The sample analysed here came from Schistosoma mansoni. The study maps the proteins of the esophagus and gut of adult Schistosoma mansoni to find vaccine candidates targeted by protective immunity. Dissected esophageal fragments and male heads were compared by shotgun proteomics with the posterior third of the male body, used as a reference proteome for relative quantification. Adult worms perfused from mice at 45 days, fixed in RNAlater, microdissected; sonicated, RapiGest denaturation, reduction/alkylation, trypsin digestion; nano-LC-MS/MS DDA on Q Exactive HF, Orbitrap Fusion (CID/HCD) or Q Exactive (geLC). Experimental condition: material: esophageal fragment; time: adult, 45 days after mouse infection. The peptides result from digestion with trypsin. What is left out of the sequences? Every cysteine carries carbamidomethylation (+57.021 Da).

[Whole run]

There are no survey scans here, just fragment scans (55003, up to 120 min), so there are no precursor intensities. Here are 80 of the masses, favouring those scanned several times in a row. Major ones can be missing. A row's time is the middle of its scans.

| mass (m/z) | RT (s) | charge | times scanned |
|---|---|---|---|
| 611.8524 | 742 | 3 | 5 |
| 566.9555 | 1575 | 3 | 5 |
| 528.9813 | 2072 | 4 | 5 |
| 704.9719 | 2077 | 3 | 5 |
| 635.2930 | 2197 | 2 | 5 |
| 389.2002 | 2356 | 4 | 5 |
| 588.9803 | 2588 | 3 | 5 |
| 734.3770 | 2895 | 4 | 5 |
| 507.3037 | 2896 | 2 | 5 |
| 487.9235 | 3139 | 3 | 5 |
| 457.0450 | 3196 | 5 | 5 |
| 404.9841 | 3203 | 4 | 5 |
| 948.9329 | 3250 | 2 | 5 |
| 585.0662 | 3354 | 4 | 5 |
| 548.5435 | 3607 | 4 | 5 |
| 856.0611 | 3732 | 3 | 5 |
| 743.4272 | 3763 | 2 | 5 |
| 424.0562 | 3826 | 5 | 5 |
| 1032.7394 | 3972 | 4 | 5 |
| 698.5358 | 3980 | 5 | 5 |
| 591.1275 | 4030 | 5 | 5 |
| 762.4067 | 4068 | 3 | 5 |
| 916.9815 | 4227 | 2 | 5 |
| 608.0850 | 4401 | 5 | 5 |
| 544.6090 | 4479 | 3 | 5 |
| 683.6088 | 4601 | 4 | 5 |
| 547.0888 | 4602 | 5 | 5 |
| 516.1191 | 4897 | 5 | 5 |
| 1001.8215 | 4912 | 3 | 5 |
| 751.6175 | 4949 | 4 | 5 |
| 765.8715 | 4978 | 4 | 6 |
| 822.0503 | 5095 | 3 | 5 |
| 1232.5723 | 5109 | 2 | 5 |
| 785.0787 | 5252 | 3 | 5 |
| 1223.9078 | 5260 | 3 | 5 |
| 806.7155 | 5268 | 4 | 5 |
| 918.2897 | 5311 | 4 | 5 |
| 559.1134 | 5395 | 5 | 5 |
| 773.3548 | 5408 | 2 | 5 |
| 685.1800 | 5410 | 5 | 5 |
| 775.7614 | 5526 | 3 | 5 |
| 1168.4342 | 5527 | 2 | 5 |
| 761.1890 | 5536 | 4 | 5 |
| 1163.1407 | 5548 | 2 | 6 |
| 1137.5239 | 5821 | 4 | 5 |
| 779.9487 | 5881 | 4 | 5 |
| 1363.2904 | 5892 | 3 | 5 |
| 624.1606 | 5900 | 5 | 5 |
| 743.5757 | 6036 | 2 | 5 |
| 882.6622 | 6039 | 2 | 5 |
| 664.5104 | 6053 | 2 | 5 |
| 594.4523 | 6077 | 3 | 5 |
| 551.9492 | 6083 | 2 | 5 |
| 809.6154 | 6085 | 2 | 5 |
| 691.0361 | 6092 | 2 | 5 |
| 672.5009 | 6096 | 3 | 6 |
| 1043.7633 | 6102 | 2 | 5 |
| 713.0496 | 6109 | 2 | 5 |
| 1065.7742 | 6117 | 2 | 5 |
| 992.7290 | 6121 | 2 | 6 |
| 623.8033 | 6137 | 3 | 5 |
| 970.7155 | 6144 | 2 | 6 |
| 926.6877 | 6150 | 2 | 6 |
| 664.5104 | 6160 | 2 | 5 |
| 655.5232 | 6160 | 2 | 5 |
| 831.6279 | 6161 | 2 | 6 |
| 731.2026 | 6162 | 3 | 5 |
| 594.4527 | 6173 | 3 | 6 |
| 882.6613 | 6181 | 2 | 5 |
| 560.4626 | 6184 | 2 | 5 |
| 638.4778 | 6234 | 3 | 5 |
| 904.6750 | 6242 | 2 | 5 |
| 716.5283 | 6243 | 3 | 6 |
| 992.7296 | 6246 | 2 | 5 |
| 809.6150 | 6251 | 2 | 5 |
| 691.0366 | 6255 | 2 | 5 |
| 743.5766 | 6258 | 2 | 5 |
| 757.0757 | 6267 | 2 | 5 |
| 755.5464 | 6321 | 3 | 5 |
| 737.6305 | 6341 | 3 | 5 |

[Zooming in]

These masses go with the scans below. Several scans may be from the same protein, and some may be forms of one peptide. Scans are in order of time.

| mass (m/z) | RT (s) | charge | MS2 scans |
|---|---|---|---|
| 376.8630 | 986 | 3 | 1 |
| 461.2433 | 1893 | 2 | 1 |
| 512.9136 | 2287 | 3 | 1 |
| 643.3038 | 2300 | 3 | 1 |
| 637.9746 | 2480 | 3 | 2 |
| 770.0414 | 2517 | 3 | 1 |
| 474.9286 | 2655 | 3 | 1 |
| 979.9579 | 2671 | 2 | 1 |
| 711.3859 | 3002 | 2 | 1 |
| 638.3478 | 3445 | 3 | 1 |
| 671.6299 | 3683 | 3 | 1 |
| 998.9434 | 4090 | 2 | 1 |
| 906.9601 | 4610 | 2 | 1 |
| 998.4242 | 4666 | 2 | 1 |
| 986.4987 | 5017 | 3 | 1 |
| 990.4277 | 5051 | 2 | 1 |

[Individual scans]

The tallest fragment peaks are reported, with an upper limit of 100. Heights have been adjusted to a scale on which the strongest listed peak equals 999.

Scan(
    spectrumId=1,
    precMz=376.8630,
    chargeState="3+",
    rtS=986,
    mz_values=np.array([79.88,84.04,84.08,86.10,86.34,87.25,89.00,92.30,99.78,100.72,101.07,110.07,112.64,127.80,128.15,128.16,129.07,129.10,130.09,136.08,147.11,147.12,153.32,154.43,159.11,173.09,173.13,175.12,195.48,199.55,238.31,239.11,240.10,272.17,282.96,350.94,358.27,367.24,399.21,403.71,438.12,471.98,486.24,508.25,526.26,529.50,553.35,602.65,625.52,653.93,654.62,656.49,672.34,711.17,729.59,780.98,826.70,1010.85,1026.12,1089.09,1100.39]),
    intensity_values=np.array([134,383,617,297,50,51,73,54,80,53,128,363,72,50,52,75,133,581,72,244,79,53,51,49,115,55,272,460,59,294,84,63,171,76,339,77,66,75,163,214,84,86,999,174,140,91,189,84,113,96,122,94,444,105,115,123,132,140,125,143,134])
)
Explained peaks: y1 +R (175.12) | y3 +SH (399.21) | y4 +S (486.24) | y6 +SV (672.34) | b2-H2O (239.11) | b2-NH3 (240.10) | b5-H2O (526.26) | a1 (101.07) | immonium Q-NH3 (84.04) | immonium H (110.07)
Plausible peptides:
  QQTVSVSSHR - 90%

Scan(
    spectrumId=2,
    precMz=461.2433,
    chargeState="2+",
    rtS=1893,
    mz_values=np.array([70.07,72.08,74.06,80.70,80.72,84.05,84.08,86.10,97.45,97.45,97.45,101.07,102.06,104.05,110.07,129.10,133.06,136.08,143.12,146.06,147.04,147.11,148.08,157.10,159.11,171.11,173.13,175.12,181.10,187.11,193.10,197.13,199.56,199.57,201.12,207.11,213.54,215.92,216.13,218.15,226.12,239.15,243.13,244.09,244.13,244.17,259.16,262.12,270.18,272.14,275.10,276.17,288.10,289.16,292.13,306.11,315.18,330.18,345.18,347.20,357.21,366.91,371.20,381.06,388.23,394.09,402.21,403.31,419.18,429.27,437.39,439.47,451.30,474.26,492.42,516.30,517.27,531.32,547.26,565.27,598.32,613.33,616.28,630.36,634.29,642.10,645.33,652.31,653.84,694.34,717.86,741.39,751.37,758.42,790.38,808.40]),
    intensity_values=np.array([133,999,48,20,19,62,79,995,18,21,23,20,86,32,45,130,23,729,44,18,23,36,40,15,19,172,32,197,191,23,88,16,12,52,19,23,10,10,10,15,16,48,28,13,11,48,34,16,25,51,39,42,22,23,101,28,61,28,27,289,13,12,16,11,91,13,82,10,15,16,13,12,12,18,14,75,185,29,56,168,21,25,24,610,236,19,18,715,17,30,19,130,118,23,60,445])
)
Explained peaks: y1 +R (175.12) | y2 +N (289.16) | y3 +V (388.23) | y4 +E (517.27) | y5 +L (630.36) | y6 +Q (758.42) | b2 +YQ (292.13) | y2-NH3 (272.14) | y3-NH3 (371.20) | y5-NH3 (613.33) | y6-NH3 (741.39) | b2-NH3 (275.10) | LE internal (243.13) | immonium V (72.08) | immonium E-H2O (84.05) | immonium L/I (86.10) | immonium Q (101.07) | immonium E (102.06) | immonium Y (136.08)
Plausible peptides:
  YQLEVNR - 99%

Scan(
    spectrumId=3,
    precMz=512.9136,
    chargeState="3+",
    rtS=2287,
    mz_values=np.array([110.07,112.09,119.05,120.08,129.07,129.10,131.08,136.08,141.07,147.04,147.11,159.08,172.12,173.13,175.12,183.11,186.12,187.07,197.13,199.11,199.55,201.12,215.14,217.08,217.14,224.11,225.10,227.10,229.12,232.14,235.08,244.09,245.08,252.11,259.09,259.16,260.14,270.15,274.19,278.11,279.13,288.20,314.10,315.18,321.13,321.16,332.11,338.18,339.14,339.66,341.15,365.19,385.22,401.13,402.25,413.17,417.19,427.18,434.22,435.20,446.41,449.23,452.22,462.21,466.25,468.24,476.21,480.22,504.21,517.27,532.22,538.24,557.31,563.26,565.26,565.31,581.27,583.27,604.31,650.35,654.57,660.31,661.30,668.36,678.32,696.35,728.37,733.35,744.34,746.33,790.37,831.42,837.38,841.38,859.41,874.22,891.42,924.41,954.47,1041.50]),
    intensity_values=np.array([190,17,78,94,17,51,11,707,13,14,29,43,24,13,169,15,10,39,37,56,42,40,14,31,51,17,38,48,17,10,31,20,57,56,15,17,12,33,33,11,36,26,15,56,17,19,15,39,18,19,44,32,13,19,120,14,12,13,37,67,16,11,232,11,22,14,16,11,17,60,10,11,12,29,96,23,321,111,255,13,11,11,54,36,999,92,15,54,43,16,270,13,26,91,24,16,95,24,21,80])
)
Explained peaks: y1 +R (175.12) | y2 +Y (338.18) | y3 +N (452.22) | y4 +E (581.27) | y5 +P (678.32) | y5++ (339.66) | y6 +Y (841.38) | y7 +L (954.47) | y8 +S (1041.50) | b5 (583.27) | b6 +L (696.35) | b7 +Y (859.41) | y2-NH3 (321.16) | y3-H2O (434.22) | y3-NH3 (435.20) | y4-H2O (563.26) | y5-H2O (660.31) | y5-NH3 (661.30) | b5-H2O (565.26) | a2 (217.14) | a6 (668.36) | a7 (831.42) | SL-CO internal (173.13) | SL-H2O internal (183.11) | PE-CO internal (199.11) | SL internal (201.12) | NH-CO internal (224.11) | HS internal (225.10) | PE internal (227.10) | EN internal (244.09) | NH internal (252.11) | NY internal (278.11) | NHS-H2O internal (321.13) | NHS internal (339.14) | PEN internal (341.15) | LNH internal (365.19) | YPEN internal (504.21) | immonium H (110.07) | immonium R-NH3 (112.09) | immonium Y (136.08)
Plausible peptides:
  MLNHSLYPENYR - 99%

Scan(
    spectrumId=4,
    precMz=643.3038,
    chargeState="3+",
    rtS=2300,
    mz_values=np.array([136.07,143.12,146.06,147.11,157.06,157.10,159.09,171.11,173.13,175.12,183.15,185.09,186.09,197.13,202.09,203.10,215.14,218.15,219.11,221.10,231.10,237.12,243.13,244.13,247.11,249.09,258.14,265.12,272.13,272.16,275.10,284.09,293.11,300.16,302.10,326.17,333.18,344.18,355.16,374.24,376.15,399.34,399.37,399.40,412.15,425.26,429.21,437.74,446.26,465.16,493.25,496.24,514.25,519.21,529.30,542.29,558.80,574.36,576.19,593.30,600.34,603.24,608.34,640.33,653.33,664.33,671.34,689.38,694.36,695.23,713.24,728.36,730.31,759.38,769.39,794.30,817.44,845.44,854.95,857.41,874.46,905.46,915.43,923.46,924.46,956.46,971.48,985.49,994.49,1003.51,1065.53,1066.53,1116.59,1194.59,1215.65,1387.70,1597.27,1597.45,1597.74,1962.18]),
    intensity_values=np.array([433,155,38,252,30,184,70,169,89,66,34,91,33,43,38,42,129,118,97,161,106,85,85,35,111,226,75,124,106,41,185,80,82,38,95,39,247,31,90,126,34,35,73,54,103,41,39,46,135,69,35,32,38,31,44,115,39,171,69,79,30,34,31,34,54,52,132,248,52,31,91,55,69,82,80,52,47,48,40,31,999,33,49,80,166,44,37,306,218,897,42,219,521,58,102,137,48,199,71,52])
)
Explained peaks: y1 +K (147.11) | y3 +GE (333.18) | y4 +I (446.26) | y5 +K (574.36) | y6 +D (689.38) | y7 +Q (817.44) | y8 +G (874.46) | y8++ (437.74) | y9 +E (1003.51) | y10 +L (1116.59) | y10++ (558.80) | y11 +V (1215.65) | y11++ (608.34) | y13 +GD (1387.70) | y13++ (694.36) | b2 +M(ox)T (249.09) | b3 +Y (412.15) | b6 +EGD (713.24) | y2-H2O (258.14) | y9-H2O (985.49) | y9-H2O++ (493.25) | b2-CH4SO (185.09) | b6-H2O (695.23) | b7-H2O (794.30) | a2 (221.10) | IG-CO internal (143.12) | IG internal (171.11) | GQ internal (186.09) | LE-CO internal (215.14) | TY-CO internal (237.12) | LE internal (243.13) | DK internal (244.13) | TY-H2O internal (247.11) | TY internal (265.12) | GDV internal (272.13) | YE-H2O internal (275.10) | EGD-H2O internal (284.09) | YE internal (293.11) | LEG internal (300.16) | EGD internal (302.10) | GQDK internal (429.21) | YEGD internal (465.16) | immonium Y (136.07)
Plausible peptides:
  M(ox)TYEGDVLEGQDKIGEK - 99%

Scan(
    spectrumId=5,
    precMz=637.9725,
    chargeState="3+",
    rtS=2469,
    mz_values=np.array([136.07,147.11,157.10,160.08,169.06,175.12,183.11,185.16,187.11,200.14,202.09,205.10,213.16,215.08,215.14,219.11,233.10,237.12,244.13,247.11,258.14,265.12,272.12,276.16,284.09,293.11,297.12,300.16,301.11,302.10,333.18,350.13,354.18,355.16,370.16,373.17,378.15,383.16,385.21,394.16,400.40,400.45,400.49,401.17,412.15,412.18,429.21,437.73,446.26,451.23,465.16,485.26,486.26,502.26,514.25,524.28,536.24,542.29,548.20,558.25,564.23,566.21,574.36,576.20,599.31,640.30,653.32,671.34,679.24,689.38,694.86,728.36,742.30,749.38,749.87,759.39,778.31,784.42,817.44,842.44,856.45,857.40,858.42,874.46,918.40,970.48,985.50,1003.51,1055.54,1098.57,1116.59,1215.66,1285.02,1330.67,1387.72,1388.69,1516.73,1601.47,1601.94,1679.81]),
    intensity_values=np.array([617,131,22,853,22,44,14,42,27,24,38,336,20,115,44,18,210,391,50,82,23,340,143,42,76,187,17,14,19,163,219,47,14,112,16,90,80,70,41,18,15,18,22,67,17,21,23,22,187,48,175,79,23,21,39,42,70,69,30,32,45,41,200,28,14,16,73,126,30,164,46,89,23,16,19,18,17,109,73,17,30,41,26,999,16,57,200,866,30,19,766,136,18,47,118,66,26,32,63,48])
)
Relative to scan 4, the neutral mass is about 15.99 Da lighter. Recurring here: that scan's y6, y7, y8, y8++, y9, y10, y11 and y13. Moved by the same mass: scan 4's b2 to 233.10.
Explained peaks: y1 +K (147.11) | y2 +E (276.16) | y3 +G (333.18) | y4 +I (446.26) | y5 +K (574.36) | y6 +D (689.38) | y7 +Q (817.44) | y8 +G (874.46) | y8++ (437.73) | y9 +E (1003.51) | y9++ (502.26) | y10 +L (1116.59) | y11 +V (1215.66) | y12 +D (1330.67) | y13 +G (1387.72) | y15 +YE (1679.81) | b2 +MT (233.10) | y2-H2O (258.14) | y8-H2O (856.45) | y9-H2O (985.50) | y10-H2O (1098.57) | y14-H2O++ (749.87) | b2-H2O (215.08) | b3-H2O (378.15) | b6-H2O (679.24) | b7-H2O (778.31) | a2 (205.10) | VL-CO internal (185.16) | VL internal (213.16) | TY-CO internal (237.12) | DK internal (244.13) | TY-H2O internal (247.11) | TY internal (265.12) | GDV internal (272.12) | EGD-H2O internal (284.09) | YE internal (293.11) | LEG internal (300.16) | GQD internal (301.11) | EGD internal (302.10) | YEG internal (350.13) | GDVL internal (385.21) | TYE internal (394.16) | EGDV internal (401.17) | GQDK internal (429.21) | YEGD internal (465.16) | immonium Y (136.07)
Plausible peptides:
  MTYEGDVLEGQDKIGEK - 99%

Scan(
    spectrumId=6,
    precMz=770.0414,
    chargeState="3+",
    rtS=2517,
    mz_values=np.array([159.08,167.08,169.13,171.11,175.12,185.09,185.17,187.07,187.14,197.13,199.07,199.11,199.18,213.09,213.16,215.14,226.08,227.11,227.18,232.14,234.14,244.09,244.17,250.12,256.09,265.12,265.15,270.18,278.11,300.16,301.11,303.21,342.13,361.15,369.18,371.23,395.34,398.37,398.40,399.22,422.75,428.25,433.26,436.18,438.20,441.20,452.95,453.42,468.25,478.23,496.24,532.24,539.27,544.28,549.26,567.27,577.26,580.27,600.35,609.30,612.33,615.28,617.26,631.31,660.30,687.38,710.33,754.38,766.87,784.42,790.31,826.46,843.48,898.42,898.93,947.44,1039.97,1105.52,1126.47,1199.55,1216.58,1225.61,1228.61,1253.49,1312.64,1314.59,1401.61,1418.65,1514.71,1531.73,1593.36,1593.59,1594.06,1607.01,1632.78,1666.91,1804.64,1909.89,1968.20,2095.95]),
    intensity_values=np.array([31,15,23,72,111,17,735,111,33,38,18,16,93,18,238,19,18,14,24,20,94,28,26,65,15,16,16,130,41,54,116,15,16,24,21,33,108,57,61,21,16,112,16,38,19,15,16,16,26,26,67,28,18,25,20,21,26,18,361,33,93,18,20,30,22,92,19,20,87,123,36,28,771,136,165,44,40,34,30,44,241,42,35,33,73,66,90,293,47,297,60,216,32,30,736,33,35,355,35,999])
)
Explained peaks: y1 +R (175.12) | y2 +G (232.14) | y6 (600.35) | y8 +SR (843.48) | y10++ +ED (544.28) | y11 +E (1216.58) | y13 +SD (1418.65) | y14 +L (1531.73) | y15 +T (1632.78) | y16++ +Y (898.42) | y17 +N (1909.89) | y19 +GE (2095.95) | b2 +VL (213.16) | b3 +G (270.18) | b4 +E (399.22) | y8-NH3 (826.46) | y12-NH3 (1314.59) | y13-NH3 (1401.61) | y14-NH3 (1514.71) | y19-NH3++ (1039.97) | b5-NH3 (496.24) | a2 (185.17) | a4 (371.23) | GE-CO internal (159.08) | LG internal (171.11) | GE internal (187.07) | TL-CO internal (187.14) | TL-H2O internal (197.13) | TL internal (215.14) | EN-H2O internal (226.08) | EN internal (244.09) | NY-CO internal (250.12) | YT internal (265.12) | NY internal (278.11) | LGE internal (300.16) | GEN internal (301.11)
Plausible peptides:
  VLGENYTLSDEEDSRPATVGR - 99%

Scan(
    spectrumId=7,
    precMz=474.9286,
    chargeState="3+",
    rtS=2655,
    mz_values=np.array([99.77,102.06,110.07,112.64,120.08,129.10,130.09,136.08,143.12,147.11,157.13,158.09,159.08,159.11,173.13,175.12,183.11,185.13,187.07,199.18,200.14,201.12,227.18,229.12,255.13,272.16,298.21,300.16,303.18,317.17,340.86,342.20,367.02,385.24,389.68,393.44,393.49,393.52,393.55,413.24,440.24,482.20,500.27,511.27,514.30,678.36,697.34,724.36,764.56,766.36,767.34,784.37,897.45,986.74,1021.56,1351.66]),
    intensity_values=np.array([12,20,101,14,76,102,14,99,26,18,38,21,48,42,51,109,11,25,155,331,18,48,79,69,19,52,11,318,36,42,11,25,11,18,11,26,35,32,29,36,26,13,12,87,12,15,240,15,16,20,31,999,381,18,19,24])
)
Explained peaks: y1 +R (175.12) | y2 +Q (303.18) | y3 +H (440.24) | y4 +A (511.27) | y6 +GE (697.34) | y7 +S (784.37) | y8 +I (897.45) | b2 +IL (227.18) | b3 +D (342.20) | b4 +A (413.24) | y1-NH3 (158.09) | y7-H2O (766.36) | y7-NH3 (767.34) | a2 (199.18) | a4 (385.24) | AL-CO internal (157.13) | DA-CO internal (159.08) | IS-CO internal (173.13) | IS-H2O internal (183.11) | AL internal (185.13) | DA internal (187.07) | IS internal (201.12) | LD internal (229.12) | ALI internal (298.21) | LDA internal (300.16) | immonium E (102.06) | immonium H (110.07)
Plausible peptides:
  ILDALISGEAHQR - 99%

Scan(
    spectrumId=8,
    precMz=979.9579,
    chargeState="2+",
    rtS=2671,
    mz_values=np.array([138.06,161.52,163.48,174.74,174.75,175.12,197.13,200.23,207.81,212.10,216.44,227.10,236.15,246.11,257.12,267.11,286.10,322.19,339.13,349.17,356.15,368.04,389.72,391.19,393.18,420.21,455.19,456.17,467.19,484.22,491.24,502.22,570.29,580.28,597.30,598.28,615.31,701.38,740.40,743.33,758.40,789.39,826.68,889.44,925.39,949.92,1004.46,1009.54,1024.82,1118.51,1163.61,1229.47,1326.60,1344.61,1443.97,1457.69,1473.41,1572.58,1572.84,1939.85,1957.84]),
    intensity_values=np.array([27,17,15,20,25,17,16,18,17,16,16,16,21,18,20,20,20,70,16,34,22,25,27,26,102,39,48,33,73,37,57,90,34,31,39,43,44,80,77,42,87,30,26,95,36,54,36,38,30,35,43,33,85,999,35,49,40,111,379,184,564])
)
Explained peaks: none made
Plausible peptides: no confident match

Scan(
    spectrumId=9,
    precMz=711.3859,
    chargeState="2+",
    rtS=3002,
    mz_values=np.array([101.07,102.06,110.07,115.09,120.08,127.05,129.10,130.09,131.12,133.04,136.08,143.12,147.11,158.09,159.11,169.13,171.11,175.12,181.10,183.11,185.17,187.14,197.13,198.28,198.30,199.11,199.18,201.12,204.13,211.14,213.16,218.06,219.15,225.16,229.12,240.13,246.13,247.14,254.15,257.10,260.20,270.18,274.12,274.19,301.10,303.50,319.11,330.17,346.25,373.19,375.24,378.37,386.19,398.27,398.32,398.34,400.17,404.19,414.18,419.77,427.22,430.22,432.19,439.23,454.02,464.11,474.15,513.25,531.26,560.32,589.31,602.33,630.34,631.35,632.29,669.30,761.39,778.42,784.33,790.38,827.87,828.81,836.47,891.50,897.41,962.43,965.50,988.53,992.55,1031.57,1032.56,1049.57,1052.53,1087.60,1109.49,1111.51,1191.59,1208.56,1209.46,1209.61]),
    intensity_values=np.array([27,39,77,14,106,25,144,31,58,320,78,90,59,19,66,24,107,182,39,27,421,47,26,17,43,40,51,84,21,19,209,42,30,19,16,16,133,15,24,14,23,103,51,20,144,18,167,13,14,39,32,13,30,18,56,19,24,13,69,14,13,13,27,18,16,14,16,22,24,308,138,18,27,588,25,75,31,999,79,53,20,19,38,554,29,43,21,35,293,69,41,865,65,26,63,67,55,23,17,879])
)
Explained peaks: y1 +R (175.12) | y2 +V (274.19) | y3 +T (375.24) | y5 +GQ (560.32) | y6 +A (631.35) | y7 +F (778.42) | y8 +L (891.50) | y9 +T (992.55) | y10 +G (1049.57) | y11 +C (1209.61) | b2 +VL (213.16) | b3 +C (373.19) | b5 +GT (531.26) | y1-NH3 (158.09) | y7-NH3 (761.39) | y10-H2O (1031.57) | y10-NH3 (1032.56) | y11-H2O (1191.59) | b5-H2O (513.25) | a2 (185.17) | TV-H2O internal (183.11) | TV internal (201.12) | CG internal (218.06) | LC-CO internal (246.13) | LC internal (274.12) | CGT-H2O internal (301.10) | CGT internal (319.11) | FAGQ internal (404.19) | LCGT internal (432.19) | immonium Q (101.07) | immonium F (120.08) | immonium C(cam) (133.04)
Plausible peptides:
  VLCGTLFAGQTVR - 99%

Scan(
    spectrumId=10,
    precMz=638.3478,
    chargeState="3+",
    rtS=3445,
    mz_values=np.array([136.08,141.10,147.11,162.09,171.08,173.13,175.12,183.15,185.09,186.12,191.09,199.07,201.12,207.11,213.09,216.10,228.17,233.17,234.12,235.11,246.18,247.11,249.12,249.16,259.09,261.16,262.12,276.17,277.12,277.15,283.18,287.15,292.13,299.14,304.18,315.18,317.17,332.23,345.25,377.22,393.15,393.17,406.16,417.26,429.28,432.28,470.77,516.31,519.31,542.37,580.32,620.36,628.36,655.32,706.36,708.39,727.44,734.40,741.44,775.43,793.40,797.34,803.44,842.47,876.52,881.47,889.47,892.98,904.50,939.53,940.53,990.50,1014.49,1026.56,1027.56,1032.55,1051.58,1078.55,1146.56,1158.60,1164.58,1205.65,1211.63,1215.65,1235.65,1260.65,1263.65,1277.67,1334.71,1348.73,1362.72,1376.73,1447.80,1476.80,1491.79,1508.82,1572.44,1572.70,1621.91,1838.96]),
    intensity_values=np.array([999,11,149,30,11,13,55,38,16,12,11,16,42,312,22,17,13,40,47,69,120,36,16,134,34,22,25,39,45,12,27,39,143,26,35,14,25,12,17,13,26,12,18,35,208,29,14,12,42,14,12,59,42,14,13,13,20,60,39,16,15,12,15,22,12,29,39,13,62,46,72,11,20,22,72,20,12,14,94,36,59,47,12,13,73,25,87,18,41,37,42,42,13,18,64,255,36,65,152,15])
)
Explained peaks: y1 +K (147.11) | y2 +V (246.18) | y3 +V (345.25) | y3++ (173.13) | y4 +S (432.28) | y5 +S (519.31) | y6 +T (620.36) | y7 +N (734.40) | y8 +F (881.47) | y11 +PLN (1205.65) | y13 +FR (1508.82) | y14 +I (1621.91) | y15++ +Y (892.98) | b3 +GAY (292.13) | b6 +IFR (708.39) | y2-H2O (228.17) | y13-NH3 (1491.79) | y16-NH3 (1838.96) | NT internal (216.10) | IF-CO internal (233.17) | NF-CO internal (234.12) | YI-CO internal (249.16) | IF internal (261.16) | NF internal (262.12) | YI internal (277.15) | FR internal (304.18) | IFR internal (417.26) | YIFR internal (580.32) | immonium Y (136.08)
Plausible peptides:
  GAYIFRPLNFNTSSVVK - 99%
Probably co-isolated: SFEEFLMSPDANIPGKK, 3+, precursor 637.32. Ions: b2 (235.11) | y3 (332.23) | y4 (429.28) | y5 (542.37) | y7 (727.44) | y8 (842.47) | y9 (939.53) | y10 (1026.56)

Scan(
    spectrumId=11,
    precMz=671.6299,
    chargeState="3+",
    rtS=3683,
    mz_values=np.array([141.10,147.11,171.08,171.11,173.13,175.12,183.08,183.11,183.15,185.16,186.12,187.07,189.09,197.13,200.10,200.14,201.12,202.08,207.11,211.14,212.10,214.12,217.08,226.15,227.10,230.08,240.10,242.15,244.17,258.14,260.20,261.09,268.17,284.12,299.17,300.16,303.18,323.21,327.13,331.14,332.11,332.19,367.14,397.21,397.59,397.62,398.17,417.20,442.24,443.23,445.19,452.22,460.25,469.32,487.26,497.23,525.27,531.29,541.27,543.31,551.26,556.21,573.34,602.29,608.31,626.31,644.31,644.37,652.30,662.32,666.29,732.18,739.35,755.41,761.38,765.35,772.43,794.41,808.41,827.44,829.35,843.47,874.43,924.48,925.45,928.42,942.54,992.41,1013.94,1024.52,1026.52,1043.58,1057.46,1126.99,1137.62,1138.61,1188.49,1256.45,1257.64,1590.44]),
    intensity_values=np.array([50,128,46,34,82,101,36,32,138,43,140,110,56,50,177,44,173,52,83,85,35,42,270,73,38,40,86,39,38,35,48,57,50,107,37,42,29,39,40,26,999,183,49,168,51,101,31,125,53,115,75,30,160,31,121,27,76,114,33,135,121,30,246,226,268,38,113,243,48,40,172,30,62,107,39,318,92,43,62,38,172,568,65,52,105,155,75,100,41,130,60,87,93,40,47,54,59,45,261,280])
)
Explained peaks: y1 +R (175.12) | y2 +Q (303.18) | y4 +TM(ox) (551.26) | y5 +D (666.29) | y6 +Y (829.35) | y7 +Y (992.41) | b2 +QI (242.15) | b3 +G (299.17) | b6 +ESF (662.32) | b7 +V (761.38) | y4-CH4SO (487.26) | y5-CH4SO (602.29) | y6-CH4SO (765.35) | y7-CH4SO (928.42) | y8-CH4SO (1057.46) | y9-CH4SO (1188.49) | b5-H2O (497.23) | b6-H2O (644.31)
Plausible peptides:
  QIGESFVMEYYDTM(ox)QR - 90%
Probably co-isolated: TDDIPLGEQTVAQAIQNAK, 3+, precursor 671.35. Ions: y1 (147.11) | b2 (217.08) | b3 (332.11) | y3 (332.19) | b4 (445.19) | y4 (460.25) | y5 (573.34) | y6 (644.37) | y7 (772.43) | y8 (843.47) | y9 (942.54)

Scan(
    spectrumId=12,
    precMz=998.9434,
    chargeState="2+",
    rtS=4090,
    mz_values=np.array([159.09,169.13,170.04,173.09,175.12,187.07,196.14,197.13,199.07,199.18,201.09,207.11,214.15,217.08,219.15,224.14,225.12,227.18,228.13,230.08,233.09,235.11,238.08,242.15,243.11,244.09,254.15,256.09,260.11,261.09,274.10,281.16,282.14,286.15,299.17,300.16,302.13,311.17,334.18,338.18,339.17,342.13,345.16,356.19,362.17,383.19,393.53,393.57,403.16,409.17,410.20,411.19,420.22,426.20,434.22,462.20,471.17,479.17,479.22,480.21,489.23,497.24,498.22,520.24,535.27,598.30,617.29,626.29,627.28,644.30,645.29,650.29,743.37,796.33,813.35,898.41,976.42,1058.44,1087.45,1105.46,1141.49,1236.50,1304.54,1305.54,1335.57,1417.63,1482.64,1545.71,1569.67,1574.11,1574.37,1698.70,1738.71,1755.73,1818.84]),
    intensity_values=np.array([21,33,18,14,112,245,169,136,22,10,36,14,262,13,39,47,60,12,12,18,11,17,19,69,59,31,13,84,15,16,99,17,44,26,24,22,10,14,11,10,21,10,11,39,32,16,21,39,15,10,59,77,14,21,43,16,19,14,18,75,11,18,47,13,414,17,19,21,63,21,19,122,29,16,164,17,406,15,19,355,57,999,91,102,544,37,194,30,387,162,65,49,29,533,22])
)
Relative to scan 11, the neutral mass is about 16.00 Da lighter. Shared peaks include scan 11's b2, b3 and y1. Shifted by that mass: scan 11's y4 to 535.27, y5 to 650.29, y6 to 813.35, y7 to 976.42.
Explained peaks: y1 +R (175.12) | y3 +MQ (434.22) | y4 +T (535.27) | y5 +D (650.29) | y6 +Y (813.35) | y7 +Y (976.42) | y8 +E (1105.46) | y9 +M (1236.50) | y10 +V (1335.57) | y11 +F (1482.64) | y12 +S (1569.67) | y13 +E (1698.70) | y14 +G (1755.73) | b2 +QI (242.15) | b3 +G (299.17) | y2-NH3 (286.15) | y6-NH3 (796.33) | y8-H2O (1087.45) | y14-NH3 (1738.71) | b2-H2O (224.14) | b2-NH3 (225.12) | b3-H2O (281.16) | b3-NH3 (282.14) | b4-H2O (410.20) | b4-NH3 (411.19) | b5-H2O (497.24) | b5-NH3 (498.22) | b6-H2O (644.30) | b6-NH3 (645.29) | b7-H2O (743.37) | a2 (214.15) | GE internal (187.07) | ES-H2O internal (199.07) | SF-CO internal (207.11) | ES internal (217.08) | TM internal (233.09) | SF internal (235.11) | GES-H2O internal (256.09) | MQ internal (260.11) | ME internal (261.09) | GES internal (274.10) | IGE internal (300.16) | SFV internal (334.18)
Plausible peptides:
  QIGESFVMEYYDTMQR - 99%

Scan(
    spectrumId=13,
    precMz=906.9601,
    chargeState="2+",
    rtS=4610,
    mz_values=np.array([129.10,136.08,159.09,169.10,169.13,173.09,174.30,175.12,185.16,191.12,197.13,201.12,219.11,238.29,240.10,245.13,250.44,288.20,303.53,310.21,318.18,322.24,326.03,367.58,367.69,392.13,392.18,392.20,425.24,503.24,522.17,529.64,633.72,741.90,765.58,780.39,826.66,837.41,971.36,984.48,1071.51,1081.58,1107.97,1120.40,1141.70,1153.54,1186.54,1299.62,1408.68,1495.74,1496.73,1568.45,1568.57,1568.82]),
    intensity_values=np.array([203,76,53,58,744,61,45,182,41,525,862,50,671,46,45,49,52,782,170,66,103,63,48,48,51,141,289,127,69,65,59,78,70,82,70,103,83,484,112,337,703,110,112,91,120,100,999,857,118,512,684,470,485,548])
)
Explained peaks: y1 +R (175.12) | y2 +L (288.20) | y6 (780.39) | y7 +G (837.41) | y8 +F (984.48) | y9 +S (1071.51) | y10 +D (1186.54) | y11 +I (1299.62) | y13 +PV (1495.74) | b2 +AF (219.11) | b3 +V (318.18) | a2 (191.12) | VP-CO internal (169.13) | VP internal (197.13) | PVI internal (310.21) | PVID internal (425.24) | y13 iso1 (1496.73)
Plausible peptides:
  AFVPVIDSFGFETDLR - 99%

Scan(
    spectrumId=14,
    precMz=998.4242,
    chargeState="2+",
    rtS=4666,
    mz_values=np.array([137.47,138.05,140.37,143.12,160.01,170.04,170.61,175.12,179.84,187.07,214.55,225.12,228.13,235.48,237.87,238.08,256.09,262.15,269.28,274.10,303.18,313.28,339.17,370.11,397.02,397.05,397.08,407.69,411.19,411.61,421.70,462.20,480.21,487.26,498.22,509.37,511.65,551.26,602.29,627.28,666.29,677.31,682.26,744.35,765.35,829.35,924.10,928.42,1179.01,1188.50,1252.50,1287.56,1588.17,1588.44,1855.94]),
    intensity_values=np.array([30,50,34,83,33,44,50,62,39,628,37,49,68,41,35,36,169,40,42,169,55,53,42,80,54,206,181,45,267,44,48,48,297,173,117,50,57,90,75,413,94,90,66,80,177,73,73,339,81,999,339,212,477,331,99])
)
Relative to scan 11, this peptide measures about 17.03 Da lighter. Recurring here: that scan's y1, y2, y4, y5 and y6. Moved by the same mass: scan 11's b7 to 744.35.
Explained peaks: y1 +R (175.12) | y2 +Q (303.18) | y4 +TM(ox) (551.26) | y5 +D (666.29) | y6 +Y (829.35) | y9 +MEY (1252.50) | b2 +(pyro)-QI (225.12) | b4 +GE (411.19) | b5 +S (498.22) | b7 +FV (744.35) | y4-CH4SO (487.26) | y6-CH4SO (765.35) | y7-CH4SO (928.42) | y9-CH4SO (1188.50) | y10-CH4SO (1287.56) | b5-H2O (480.21) | b6-H2O (627.28) | GES-H2O internal (256.09) | GES internal (274.10)
Plausible peptides:
  (pyro)-QIGESFVMEYYDTM(ox)QR - 99%

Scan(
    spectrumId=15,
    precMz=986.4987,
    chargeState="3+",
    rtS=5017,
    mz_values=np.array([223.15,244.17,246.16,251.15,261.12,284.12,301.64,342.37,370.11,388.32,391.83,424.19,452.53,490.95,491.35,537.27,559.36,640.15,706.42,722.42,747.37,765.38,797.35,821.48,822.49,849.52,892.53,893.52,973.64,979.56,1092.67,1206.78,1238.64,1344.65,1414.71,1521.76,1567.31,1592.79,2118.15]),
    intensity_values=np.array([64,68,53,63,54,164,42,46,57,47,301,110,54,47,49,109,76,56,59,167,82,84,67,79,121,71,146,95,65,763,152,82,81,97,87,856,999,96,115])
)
Explained peaks: y2 +AR (246.16) | y5 +TVL (559.36) | y6 +Y (722.42) | y7 +V (821.48) | y8 +A (892.53) | y9 +S (979.56) | y11 +CV (1238.64) | y14 +PAD (1521.76) | y15 +A (1592.79) | b6 (797.35) | PY internal (261.12) | PAD internal (284.12) | PYY internal (424.19) | PYYL internal (537.27) | PYYLVE internal (765.38)
Plausible peptides:
  LMEPYYLVEVQAPADCVSAVYTVLAR - 90%

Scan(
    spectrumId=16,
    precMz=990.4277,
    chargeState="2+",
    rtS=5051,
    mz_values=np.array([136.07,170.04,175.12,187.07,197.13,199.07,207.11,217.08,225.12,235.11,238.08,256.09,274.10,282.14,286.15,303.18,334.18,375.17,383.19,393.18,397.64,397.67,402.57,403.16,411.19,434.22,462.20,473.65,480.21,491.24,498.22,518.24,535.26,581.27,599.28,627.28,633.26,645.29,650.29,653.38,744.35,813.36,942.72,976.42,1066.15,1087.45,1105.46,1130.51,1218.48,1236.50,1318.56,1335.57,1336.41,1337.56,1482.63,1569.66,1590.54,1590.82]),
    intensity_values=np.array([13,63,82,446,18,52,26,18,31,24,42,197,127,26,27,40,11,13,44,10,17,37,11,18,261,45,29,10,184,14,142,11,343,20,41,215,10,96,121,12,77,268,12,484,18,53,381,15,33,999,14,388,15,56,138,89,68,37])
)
Relative to scan 14, the neutral mass is about 15.99 Da lighter. Recurring here: that scan's b2, b4, b5, b7, y1 and y2. Moved by the same mass: that scan's y4 to 535.26, y5 to 650.29, y6 to 813.36, y9 to 1236.50.
Explained peaks: y1 +R (175.12) | y2 +Q (303.18) | y3 +M (434.22) | y4 +T (535.26) | y5 +D (650.29) | y6 +Y (813.36) | y7 +Y (976.42) | y8 +E (1105.46) | y9 +M (1236.50) | y10 +V (1335.57) | y11 +F (1482.63) | y12 +S (1569.66) | b2 +(pyro)-QI (225.12) | b3 +G (282.14) | b4 +E (411.19) | b5 +S (498.22) | b6 +F (645.29) | b7 +V (744.35) | y2-NH3 (286.15) | y4-NH3 (518.24) | y5-NH3 (633.26) | y8-H2O (1087.45) | y9-H2O (1218.48) | y10-NH3 (1318.56) | b2-H2O (207.11) | b4-H2O (393.18) | b5-H2O (480.21) | b6-H2O (627.28) | a2 (197.13) | a4 (383.19) | GE internal (187.07) | ES-H2O internal (199.07) | ES internal (217.08) | SF internal (235.11) | GES-H2O internal (256.09) | GES internal (274.10) | SFV internal (334.18) | immonium Y (136.07)
Plausible peptides:
  (pyro)-QIGESFVMEYYDTMQR - 99%

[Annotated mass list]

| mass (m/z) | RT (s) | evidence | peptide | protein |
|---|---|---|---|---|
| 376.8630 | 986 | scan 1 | QQTVSVSSHR | Putative tuberin (A0A3Q0KNZ6) |
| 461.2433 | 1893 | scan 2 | YQLEVNR | 116 kDa U5 small nuclear ribonucleoprotein component (A0A3Q0KJE0) |
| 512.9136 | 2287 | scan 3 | MLNHSLYPENYR | Nuclear transport factor 2 (Q15ES0) |
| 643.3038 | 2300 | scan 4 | M(ox)TYEGDVLEGQDKIGEK | Nuclear transport factor 2 (Q15ES0) |
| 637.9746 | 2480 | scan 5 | MTYEGDVLEGQDKIGEK | Nuclear transport factor 2 (Q15ES0) |
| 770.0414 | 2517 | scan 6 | VLGENYTLSDEEDSRPATVGR | 116 kDa U5 small nuclear ribonucleoprotein component (A0A3Q0KJE0) |
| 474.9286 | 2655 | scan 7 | ILDALISGEAHQR | 116 kDa U5 small nuclear ribonucleoprotein component (A0A3Q0KJE0) |
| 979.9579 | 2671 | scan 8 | unlabelled | - |
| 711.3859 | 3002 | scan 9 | VLCGTLFAGQTVR | 116 kDa U5 small nuclear ribonucleoprotein component (A0A3Q0KJE0) |
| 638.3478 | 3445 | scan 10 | GAYIFRPLNFNTSSVVK | 116 kDa U5 small nuclear ribonucleoprotein component (A0A3Q0KJE0) |
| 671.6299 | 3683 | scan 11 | QIGESFVMEYYDTM(ox)QR | Nuclear transport factor 2 (Q15ES0) |
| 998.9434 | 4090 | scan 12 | QIGESFVMEYYDTMQR | Nuclear transport factor 2 (Q15ES0) |
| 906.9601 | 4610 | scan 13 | AFVPVIDSFGFETDLR | 116 kDa U5 small nuclear ribonucleoprotein component (A0A3Q0KJE0) |
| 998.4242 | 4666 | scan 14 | (pyro)-QIGESFVMEYYDTM(ox)QR | Nuclear transport factor 2 (Q15ES0) |
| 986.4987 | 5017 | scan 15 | LMEPYYLVEVQAPADCVSAVYTVLAR | 116 kDa U5 small nuclear ribonucleoprotein component (A0A3Q0KJE0) |
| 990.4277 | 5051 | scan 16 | (pyro)-QIGESFVMEYYDTMQR | Nuclear transport factor 2 (Q15ES0) |

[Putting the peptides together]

- Scans 2, 6, 7, 9, 10, 13 and 15: 7 peptides of 116 kDa U5 small nuclear ribonucleoprotein component (A0A3Q0KJE0). These scans cover residues 507-540, 548-554, 583-599, 801-813, 837-862 and 883-898 of its 982 residues.
- Scans 3, 4, 5, 11, 12, 14 and 16: 3 peptides of Nuclear transport factor 2 (Q15ES0). These scans cover residues 1-28 and 43-59 of its 129 residues.